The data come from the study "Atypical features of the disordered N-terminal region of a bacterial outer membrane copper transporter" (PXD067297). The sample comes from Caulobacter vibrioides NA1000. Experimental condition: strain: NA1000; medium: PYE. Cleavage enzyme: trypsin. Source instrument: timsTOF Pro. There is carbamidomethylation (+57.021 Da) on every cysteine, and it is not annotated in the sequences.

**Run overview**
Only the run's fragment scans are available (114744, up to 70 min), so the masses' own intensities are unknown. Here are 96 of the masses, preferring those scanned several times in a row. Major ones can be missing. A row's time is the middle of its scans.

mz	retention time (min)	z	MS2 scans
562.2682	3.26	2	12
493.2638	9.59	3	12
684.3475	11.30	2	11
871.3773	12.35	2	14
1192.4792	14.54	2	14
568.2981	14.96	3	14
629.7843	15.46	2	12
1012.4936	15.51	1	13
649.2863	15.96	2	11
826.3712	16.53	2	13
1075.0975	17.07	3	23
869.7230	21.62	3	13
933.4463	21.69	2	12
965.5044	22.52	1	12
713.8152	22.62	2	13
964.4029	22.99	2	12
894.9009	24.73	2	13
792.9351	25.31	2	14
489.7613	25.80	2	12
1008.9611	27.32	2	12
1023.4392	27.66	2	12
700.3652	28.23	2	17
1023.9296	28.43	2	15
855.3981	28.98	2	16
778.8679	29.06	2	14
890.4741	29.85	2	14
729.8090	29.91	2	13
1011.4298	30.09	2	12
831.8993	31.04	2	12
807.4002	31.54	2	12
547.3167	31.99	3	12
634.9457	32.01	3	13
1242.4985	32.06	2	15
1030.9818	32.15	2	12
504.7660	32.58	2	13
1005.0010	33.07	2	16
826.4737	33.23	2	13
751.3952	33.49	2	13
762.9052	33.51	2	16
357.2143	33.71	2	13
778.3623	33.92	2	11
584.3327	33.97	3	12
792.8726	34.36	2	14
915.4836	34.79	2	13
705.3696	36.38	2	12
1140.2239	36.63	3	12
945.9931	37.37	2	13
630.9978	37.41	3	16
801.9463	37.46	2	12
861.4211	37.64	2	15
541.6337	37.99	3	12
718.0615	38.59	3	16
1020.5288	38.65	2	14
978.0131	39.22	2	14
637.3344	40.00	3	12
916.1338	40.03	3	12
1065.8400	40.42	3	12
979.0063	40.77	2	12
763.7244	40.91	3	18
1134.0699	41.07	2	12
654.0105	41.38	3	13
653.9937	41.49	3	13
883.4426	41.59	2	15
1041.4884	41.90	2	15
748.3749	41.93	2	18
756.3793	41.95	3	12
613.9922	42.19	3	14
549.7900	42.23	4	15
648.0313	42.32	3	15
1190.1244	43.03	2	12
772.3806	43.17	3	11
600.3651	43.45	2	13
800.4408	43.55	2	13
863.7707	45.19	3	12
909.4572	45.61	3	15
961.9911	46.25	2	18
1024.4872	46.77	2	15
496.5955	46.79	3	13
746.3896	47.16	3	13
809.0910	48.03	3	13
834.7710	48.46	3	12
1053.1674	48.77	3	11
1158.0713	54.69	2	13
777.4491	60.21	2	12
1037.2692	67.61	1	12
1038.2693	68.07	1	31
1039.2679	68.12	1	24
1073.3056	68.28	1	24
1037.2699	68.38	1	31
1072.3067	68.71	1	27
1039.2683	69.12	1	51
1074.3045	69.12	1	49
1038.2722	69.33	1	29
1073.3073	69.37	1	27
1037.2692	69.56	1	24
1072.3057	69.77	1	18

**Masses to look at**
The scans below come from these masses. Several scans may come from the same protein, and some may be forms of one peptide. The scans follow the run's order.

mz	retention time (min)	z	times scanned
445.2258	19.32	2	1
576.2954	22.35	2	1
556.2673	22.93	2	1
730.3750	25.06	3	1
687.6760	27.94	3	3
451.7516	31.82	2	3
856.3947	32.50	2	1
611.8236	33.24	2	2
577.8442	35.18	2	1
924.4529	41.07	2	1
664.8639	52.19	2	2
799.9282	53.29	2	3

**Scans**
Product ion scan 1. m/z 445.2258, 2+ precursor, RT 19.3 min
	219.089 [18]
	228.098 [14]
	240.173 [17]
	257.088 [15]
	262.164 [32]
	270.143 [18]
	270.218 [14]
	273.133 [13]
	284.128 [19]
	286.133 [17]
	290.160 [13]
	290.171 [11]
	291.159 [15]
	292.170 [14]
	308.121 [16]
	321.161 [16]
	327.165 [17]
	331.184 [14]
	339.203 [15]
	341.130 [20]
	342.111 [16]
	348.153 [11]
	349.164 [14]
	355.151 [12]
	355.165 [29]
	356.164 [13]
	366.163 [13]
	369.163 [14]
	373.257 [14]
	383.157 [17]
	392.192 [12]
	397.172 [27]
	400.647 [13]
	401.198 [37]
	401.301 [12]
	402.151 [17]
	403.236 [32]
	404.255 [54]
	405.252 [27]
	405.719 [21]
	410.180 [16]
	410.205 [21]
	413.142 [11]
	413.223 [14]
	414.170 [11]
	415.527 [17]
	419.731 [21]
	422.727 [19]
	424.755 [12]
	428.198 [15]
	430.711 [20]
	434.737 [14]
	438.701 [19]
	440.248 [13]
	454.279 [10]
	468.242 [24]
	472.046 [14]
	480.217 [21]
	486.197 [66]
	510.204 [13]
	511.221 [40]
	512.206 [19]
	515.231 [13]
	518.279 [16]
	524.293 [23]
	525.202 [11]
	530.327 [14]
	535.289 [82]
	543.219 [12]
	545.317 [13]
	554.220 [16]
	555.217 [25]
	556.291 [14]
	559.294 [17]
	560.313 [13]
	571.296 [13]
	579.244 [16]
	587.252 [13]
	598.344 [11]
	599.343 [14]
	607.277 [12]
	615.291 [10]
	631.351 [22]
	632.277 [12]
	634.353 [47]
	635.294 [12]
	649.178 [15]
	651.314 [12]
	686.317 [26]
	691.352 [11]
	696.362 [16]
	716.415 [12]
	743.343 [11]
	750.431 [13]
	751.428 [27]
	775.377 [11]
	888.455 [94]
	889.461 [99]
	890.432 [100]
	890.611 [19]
Labelled peaks: 404.255: y4; 535.289: y5 +M; 634.353: y6 +V; 355.165: b4; 486.197: b5 +M; 686.317: b7 +LS; 743.343: b8 +G; 228.098: a3; 327.165: a4
Proposed peptide: GT(-18.01)DVMLSGK, probability 55%; else GTD(-18.01)VMLSGK, probability 35%
The site of the modification is ambiguous.

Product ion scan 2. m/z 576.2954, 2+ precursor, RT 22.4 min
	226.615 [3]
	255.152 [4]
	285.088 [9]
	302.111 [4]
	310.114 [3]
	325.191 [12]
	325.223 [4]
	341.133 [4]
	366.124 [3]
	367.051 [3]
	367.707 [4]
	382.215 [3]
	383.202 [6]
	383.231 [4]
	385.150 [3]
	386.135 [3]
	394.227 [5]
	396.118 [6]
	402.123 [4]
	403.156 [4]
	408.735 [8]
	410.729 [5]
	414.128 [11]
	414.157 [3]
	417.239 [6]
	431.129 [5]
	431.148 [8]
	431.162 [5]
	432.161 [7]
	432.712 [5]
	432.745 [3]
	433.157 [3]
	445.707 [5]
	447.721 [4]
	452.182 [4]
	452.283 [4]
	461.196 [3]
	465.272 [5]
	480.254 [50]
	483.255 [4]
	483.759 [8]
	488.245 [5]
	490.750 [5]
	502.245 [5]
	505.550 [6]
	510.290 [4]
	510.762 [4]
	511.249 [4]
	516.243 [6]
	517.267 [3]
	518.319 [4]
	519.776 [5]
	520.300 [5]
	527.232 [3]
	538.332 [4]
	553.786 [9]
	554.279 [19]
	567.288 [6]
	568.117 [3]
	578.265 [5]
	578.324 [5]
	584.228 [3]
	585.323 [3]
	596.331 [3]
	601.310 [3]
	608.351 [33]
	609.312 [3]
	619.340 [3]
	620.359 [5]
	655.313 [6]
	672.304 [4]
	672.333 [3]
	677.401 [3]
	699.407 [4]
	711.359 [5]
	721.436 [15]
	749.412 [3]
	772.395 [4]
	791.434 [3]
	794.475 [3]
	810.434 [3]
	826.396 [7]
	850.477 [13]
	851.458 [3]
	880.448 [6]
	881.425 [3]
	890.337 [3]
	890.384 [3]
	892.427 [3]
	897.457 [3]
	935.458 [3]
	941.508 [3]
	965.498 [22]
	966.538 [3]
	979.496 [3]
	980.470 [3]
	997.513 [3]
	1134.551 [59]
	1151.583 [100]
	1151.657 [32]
Labelled peaks: 383.202: y3 +QVH; 480.254: y4 +P; 608.351: y5 +K; 721.436: y6 +I; 850.477: y7 +E; 965.498: y8 +D; 483.255: y8²⁺; 302.111: b2 +WD; 672.333: b5 +EIK; 655.313: b5-NH3; 979.496: b8-NH3; 403.156: a3; 567.288: prec-H2O²⁺; 1151.583: prec
Proposed peptide: WDEIKPQVH, probability 99%

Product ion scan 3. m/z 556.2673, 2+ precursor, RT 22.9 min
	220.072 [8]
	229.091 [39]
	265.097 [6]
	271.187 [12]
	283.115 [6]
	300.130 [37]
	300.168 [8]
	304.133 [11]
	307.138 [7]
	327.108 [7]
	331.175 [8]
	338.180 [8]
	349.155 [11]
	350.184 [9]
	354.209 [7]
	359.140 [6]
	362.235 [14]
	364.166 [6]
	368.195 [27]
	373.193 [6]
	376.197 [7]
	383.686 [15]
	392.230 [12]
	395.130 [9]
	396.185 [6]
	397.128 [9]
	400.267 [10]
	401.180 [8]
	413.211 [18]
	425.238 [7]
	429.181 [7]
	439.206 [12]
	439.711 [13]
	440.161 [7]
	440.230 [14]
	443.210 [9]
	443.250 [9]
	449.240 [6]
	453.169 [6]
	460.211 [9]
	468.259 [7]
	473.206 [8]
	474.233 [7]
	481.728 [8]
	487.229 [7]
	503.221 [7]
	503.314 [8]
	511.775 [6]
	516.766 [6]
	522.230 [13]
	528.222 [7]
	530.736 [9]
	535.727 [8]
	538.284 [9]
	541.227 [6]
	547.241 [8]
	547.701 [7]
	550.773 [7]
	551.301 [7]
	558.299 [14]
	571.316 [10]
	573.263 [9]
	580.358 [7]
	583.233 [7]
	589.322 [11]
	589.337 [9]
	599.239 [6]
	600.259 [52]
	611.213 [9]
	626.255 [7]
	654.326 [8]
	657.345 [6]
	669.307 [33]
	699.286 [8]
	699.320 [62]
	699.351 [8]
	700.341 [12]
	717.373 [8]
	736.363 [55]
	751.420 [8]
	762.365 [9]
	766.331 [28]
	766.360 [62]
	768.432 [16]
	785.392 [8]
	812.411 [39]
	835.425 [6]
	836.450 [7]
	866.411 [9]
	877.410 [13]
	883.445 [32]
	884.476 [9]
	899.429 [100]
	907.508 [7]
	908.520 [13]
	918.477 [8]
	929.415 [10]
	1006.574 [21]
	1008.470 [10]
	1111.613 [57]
Labelled peaks: 440.230: y4; 600.259: y5 +C; 699.320: y6 +V; 812.411: y7 +I; 883.445: y8 +A; 229.091: b2 +NN; 300.130: b3 +A; 413.211: b4 +I; 899.429: b8; 583.233: y5-NH3; 866.411: y8-NH3; 396.185: b4-NH3; 373.193: int. IVC
Proposed peptide: NNAIVCNIGH, probability 99%

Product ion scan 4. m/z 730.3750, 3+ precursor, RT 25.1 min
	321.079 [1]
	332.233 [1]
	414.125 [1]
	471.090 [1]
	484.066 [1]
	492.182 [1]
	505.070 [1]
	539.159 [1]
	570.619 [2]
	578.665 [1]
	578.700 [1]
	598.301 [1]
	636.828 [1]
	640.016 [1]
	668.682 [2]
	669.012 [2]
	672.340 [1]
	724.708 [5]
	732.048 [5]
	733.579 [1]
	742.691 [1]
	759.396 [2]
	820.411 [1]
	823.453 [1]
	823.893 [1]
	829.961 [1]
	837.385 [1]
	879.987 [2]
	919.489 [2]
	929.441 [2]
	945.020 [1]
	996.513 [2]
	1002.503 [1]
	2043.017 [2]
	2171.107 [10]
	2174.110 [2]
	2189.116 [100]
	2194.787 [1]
Labelled peaks: 332.233: y3 +GKK; 820.411: y7; 919.489: y8 +V; 759.396: y13²⁺; 823.453: y14²⁺ +K; 879.987: y15²⁺ +I; 672.340: b5; 996.513: b8 +PQV; 929.441: b15²⁺; 2043.017: b17 +GK; 724.708: prec-NH3³⁺; 2189.116: prec
Proposed peptide: WDEIKPQVHHVEFPDGKK, probability 90%

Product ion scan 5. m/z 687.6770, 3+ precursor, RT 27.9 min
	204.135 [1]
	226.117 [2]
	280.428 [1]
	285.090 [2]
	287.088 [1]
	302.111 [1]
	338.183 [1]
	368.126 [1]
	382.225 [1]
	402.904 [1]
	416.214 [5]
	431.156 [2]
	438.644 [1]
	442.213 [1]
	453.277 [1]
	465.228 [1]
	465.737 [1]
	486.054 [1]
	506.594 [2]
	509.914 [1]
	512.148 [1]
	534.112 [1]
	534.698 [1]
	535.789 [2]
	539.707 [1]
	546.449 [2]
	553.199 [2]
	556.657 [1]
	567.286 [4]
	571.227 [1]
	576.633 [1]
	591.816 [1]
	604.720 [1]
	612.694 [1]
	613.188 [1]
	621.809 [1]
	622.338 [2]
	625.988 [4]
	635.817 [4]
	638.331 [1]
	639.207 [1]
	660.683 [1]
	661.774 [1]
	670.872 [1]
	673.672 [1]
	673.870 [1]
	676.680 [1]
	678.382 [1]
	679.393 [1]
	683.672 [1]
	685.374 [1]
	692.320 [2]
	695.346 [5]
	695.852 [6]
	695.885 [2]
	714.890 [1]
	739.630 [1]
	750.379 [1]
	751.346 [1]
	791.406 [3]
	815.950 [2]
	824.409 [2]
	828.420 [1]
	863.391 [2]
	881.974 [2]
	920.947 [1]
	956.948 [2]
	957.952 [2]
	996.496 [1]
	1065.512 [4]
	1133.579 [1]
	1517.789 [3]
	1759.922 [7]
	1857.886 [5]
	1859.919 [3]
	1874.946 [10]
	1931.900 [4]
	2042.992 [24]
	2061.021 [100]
Relative to scan 4, the neutral mass is about 128.09 Da lighter. The peaks in common include that scan's b8. Shifted by that mass, divided by the ion's charge: scan 4's y3 to 204.135 (y2 here), y7 to 692.320 (y6 here), y8 to 791.406 (y7 here), y13²⁺ to 695.346 (y12²⁺ here), y15²⁺ to 815.950 (y14²⁺ here).
Labelled peaks: 204.135: y2 +GK; 416.214: y4 +PD; 692.320: y6 +EF; 791.406: y7 +V; 1065.512: y9 +HH; 695.346: y12²⁺ +PQV; 1517.789: y13 +K; 815.950: y14²⁺ +I; 1759.922: y15 +E; 1874.946: y16 +D; 302.111: b2 +WD; 431.156: b3 +E; 996.496: b8; 1133.579: b9 +H; 567.286: b9²⁺; 635.817: b10²⁺ +H; 1857.886: b15; 957.952: b16²⁺ +G; 750.379: y13-H2O²⁺; 920.947: b15-NH3²⁺; 2061.021: prec; 695.852: y12²⁺ isotope
Proposed peptide: WDEIKPQVHHVEFPDGK, probability 99%

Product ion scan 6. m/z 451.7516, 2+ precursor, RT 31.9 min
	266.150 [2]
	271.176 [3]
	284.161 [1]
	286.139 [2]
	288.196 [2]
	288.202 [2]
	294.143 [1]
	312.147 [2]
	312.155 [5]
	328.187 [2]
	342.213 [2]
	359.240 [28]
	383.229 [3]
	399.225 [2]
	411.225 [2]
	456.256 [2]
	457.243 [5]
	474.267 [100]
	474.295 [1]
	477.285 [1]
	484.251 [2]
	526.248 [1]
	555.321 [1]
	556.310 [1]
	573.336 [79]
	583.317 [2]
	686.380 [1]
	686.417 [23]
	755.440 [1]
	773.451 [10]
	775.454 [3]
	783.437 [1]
Labelled peaks: 288.202: y2 +IR; 359.240: y3 +A; 474.267: y4 +D; 573.336: y5 +V; 686.417: y6 +L; 773.451: y7 +S; 271.176: y2-NH3; 342.213: y3-NH3; 456.256: y4-H2O; 457.243: y4-NH3; 555.321: y5-H2O; 556.310: y5-NH3; 755.440: y7-H2O; 312.155: b3-H2O; 411.225: b4-H2O; 526.248: b5-H2O; 286.139: int. VDA; 328.187: int. LVD; 399.225: int. LVDA
Proposed peptide: ESLVDAIR, probability 99%

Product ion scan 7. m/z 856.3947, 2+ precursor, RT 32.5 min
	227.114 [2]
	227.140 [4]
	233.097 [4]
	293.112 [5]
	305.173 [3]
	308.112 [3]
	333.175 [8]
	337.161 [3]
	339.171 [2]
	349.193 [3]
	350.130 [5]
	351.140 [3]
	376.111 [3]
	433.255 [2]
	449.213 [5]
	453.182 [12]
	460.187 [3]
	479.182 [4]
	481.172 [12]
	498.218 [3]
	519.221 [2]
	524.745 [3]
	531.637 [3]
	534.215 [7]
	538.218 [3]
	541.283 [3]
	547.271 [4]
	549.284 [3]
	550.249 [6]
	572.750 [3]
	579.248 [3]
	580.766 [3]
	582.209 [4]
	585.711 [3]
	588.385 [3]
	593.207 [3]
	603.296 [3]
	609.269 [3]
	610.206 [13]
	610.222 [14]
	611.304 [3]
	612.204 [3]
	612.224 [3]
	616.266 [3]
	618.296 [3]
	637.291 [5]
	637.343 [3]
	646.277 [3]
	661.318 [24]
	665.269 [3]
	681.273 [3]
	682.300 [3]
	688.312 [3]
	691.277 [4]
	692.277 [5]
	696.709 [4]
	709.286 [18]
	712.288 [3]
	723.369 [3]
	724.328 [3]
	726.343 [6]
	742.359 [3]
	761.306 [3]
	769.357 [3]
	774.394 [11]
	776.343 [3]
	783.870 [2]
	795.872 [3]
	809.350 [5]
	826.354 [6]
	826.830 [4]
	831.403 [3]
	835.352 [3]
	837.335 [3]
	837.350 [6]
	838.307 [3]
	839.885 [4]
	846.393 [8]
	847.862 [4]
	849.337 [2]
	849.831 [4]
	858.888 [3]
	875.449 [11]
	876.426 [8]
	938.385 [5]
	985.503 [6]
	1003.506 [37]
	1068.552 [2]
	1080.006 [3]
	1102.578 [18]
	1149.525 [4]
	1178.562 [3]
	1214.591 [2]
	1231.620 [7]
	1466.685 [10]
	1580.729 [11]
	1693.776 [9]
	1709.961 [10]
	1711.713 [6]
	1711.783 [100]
Labelled peaks: 333.175: y3 +ADK; 547.271: y5 +DV; 661.318: y6 +N; 774.394: y7 +L; 875.449: y8 +T; 1003.506: y9 +Q; 1102.578: y10 +V; 1231.620: y11 +E; 726.343: y13²⁺ +GY; 1580.729: y14 +E; 481.172: b4; 610.222: b5 +E; 709.286: b6 +V; 837.350: b7 +Q; 938.385: b8 +T; 985.503: y9-H2O; 1214.591: y11-NH3; 691.277: b6-H2O; 233.097: a2; 453.182: a4; 809.350: a7; 1711.783: prec
Proposed peptide: MEGYEVQTLNDVADK, probability 99%

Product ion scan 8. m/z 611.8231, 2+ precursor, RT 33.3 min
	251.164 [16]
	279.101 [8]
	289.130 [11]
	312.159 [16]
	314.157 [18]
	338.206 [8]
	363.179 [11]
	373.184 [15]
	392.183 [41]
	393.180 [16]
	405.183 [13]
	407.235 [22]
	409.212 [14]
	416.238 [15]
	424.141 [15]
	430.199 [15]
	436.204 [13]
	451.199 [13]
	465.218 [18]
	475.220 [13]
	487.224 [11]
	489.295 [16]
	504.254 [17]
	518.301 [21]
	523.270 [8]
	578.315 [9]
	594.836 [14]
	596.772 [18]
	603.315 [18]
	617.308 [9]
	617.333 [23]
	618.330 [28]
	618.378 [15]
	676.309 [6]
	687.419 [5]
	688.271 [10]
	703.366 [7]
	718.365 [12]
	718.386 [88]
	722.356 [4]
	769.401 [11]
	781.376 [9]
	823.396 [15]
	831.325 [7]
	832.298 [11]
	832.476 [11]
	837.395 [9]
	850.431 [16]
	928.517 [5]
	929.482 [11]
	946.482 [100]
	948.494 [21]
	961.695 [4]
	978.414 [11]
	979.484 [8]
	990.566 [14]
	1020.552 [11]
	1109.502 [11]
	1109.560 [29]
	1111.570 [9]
Labelled peaks: 504.254: y5; 617.333: y6 +L; 718.386: y7 +T; 416.238: y8²⁺ +L; 1109.560: y10 +YD; 392.183: b3 +IYD; 373.184: y4-NH3; 487.224: y5-NH3; 407.235: y8-H2O²⁺; 603.315: prec-NH3²⁺
Proposed peptide: IYDLTLNASGR, probability 99%

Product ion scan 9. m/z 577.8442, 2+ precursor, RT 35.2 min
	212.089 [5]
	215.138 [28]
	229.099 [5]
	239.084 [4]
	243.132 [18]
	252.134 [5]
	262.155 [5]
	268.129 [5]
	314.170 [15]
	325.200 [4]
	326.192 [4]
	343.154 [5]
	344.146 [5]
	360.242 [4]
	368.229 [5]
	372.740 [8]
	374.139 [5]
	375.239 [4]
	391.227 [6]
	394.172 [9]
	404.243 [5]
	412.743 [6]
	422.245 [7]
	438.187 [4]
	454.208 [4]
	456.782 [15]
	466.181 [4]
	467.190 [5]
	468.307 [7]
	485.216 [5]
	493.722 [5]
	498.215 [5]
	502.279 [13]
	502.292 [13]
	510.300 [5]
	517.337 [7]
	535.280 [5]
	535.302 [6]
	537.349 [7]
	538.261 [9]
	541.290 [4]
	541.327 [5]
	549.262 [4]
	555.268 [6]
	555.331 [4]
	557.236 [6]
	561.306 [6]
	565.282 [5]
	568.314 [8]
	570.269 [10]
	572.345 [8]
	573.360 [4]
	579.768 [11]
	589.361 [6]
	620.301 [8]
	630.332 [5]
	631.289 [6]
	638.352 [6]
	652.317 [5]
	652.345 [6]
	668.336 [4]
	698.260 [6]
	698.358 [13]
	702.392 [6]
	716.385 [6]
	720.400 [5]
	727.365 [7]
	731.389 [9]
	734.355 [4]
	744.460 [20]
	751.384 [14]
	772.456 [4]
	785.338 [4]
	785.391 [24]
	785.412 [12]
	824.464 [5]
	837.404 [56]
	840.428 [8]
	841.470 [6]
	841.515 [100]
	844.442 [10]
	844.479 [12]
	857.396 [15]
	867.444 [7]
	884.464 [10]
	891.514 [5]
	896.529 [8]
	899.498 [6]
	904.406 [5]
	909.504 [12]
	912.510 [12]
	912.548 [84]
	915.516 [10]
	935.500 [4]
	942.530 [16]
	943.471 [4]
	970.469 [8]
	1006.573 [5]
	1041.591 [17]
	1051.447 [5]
Labelled peaks: 404.243: y4; 517.337: y5 +I; 744.460: y7 +NL; 372.740: y7²⁺; 841.515: y8 +P; 912.548: y9 +A; 456.782: y9²⁺; 1041.591: y10 +E; 243.132: b2 +IE; 314.170: b3 +A; 638.352: b6 +PNL; 412.743: y8-NH3²⁺; 215.138: a2
Proposed peptide: IEAPNLIVTGK, probability 99%

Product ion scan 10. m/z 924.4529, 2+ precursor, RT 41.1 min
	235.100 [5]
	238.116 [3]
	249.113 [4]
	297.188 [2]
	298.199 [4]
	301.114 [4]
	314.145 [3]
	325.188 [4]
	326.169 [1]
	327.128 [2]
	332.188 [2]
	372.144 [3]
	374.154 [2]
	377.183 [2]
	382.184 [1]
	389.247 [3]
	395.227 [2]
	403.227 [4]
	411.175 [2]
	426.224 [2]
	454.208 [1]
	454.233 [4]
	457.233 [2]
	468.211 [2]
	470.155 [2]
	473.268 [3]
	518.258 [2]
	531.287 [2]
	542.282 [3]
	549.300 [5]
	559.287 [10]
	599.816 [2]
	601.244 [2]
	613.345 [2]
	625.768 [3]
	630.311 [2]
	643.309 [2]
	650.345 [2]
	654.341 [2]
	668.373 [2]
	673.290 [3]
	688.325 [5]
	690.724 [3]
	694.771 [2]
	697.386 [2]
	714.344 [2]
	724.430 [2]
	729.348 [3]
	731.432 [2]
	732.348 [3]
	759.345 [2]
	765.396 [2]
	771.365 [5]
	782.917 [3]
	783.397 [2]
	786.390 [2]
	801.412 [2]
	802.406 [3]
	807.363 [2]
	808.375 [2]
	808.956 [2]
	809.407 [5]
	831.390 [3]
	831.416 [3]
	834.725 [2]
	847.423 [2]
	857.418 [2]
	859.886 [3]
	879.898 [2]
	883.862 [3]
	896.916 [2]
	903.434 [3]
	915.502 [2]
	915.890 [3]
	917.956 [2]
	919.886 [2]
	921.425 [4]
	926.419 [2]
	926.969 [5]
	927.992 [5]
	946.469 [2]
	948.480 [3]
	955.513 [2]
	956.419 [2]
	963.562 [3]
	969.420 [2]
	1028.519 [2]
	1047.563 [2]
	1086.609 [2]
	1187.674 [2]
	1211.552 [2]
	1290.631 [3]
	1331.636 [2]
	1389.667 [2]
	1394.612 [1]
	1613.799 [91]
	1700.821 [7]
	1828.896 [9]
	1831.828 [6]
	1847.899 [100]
Labelled peaks: 332.188: y4; 403.227: y5 +A; 518.258: y6 +D; 732.348: y8 +DV; 831.416: y9 +V; 1613.799: y17; 1700.821: y18 +S; 559.287: b6; 688.325: b7 +E; 801.412: b8 +L; 714.344: y8-H2O; 314.145: b3-H2O; 783.397: b8-H2O; 531.287: a6; 1847.899: prec; 301.114: int. DAGG; 325.188: int. PGGI
Proposed peptide: FSPGGIELTDVDVDAGGAK, probability 99%

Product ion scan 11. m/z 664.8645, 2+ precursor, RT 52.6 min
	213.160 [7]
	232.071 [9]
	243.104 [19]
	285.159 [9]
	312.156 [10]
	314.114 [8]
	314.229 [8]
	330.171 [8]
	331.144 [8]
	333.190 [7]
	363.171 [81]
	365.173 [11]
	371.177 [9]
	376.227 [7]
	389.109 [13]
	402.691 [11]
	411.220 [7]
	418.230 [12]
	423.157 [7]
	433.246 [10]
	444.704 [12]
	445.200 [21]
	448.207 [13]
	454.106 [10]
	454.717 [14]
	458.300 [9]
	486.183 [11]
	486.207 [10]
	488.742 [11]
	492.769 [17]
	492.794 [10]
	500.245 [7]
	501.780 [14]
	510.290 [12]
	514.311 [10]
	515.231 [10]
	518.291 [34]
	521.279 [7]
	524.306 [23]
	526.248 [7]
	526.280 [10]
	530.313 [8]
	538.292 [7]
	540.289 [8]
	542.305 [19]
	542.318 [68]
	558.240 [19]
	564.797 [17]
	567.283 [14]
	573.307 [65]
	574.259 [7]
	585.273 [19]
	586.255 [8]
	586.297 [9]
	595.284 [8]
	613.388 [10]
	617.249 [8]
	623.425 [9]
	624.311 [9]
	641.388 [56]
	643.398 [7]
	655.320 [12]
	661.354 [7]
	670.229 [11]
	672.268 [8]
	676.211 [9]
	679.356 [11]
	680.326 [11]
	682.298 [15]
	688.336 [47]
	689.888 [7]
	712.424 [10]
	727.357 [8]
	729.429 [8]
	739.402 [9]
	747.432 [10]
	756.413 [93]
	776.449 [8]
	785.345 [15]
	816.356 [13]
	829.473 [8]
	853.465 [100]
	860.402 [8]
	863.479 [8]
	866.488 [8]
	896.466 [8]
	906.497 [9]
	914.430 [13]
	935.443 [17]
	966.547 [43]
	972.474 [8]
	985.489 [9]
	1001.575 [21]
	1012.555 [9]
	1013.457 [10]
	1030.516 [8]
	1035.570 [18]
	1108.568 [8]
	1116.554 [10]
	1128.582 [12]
Labelled peaks: 363.171: y3 +CAL; 573.307: y5 +PI; 688.336: y6 +D; 1116.554: y10; 213.160: b2 +VI; 542.318: b5 +VTE; 641.388: b6 +V; 756.413: b7 +D; 853.465: b8 +P; 966.547: b9 +I; 524.306: b5-H2O; 1108.568: b10-H2O; 613.388: a6; 312.156: int. VDP; 371.177: int. PIC
Proposed peptide: VIVTEVDPICAL, probability 90%

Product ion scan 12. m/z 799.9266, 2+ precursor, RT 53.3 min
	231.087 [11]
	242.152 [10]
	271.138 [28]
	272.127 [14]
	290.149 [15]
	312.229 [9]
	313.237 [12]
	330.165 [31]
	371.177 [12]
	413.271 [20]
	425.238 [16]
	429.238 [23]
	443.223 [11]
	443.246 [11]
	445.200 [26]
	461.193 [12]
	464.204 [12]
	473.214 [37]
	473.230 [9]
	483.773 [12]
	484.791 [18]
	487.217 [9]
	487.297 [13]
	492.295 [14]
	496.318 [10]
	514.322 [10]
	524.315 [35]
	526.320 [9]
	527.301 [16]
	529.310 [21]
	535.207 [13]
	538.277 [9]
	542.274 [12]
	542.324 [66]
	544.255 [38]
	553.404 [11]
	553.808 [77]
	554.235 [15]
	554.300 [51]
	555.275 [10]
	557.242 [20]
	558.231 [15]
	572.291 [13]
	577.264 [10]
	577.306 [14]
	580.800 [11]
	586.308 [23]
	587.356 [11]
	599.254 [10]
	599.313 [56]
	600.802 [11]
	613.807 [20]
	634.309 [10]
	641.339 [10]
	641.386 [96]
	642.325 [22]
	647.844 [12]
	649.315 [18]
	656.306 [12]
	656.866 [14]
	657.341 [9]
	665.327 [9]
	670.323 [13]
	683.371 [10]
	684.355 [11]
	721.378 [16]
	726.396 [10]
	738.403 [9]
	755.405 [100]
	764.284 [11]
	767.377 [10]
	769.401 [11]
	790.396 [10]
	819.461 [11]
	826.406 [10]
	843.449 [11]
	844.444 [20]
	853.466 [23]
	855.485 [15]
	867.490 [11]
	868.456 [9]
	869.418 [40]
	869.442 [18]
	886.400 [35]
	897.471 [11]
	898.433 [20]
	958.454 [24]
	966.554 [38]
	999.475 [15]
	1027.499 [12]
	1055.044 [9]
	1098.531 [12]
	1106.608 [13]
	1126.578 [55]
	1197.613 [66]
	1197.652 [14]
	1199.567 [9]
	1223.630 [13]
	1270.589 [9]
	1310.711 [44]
Relative to scan 11, the neutral mass is about 270.12 Da heavier. Shared peaks include scan 11's b5, b6, b8 and b9. Shifted by that mass: scan 11's y5 to 843.449 (y8 here), y6 to 958.454 (y9 here).
Labelled peaks: 843.449: y8; 958.454: y9 +D; 312.229: b3 +VIV; 413.271: b4 +T; 542.324: b5 +E; 641.386: b6 +V; 853.466: b8 +DP; 966.554: b9 +I; 1126.578: b10 +C; 1197.613: b11 +A; 1310.711: b12 +L; 271.138: y3-H2O; 272.127: y3-NH3; 826.406: y8-NH3; 1270.589: y12-NH3; 524.315: b5-H2O; 738.403: b7-H2O; 514.322: a5; 330.165: int. VTE; 371.177: int. PIC; 425.238: int. VDPI; 429.238: int. VTEV; 473.214: int. CALQ
Proposed peptide: VIVTEVDPICALQAA, probability 99%

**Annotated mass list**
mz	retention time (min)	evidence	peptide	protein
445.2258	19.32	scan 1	GT(-18.01)DVMLSGK (site uncertain)	ahcY
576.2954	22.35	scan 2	WDEIKPQVH	ahcY
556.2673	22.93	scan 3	NNAIVCNIGH	ahcY
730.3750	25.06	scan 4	WDEIKPQVHHVEFPDGKK	ahcY
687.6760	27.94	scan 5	WDEIKPQVHHVEFPDGK	ahcY
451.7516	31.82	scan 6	ESLVDAIR	ahcY
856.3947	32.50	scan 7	MEGYEVQTLNDVADK	ahcY
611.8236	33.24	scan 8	IYDLTLNASGR	Translocation and assembly module TamB C-terminal domain-containing protein (A0A0H3C8I6)
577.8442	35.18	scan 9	IEAPNLIVTGK	Translocation and assembly module TamB C-terminal domain-containing protein (A0A0H3C8I6)
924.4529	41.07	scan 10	FSPGGIELTDVDVDAGGAK	Translocation and assembly module TamB C-terminal domain-containing protein (A0A0H3C8I6)
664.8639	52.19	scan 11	VIVTEVDPICAL	ahcY
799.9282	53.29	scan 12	VIVTEVDPICALQAA	ahcY

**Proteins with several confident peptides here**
- Scans 1, 2, 3, 4, 5, 6, 7, 11 and 12: 9 peptides of Adenosylhomocysteinase (ahcY, Q9ABH0). These scans cover residues 230-237, 239-247, 272-301, 325-334 and 349-366 of its 463 residues.
- Scans 8, 9 and 10: 3 peptides of Translocation and assembly module TamB C-terminal domain-containing protein (CCNA_01676, A0A0H3C8I6). These scans cover residues 449-459, 662-680 and 788-798 of its 1373 residues.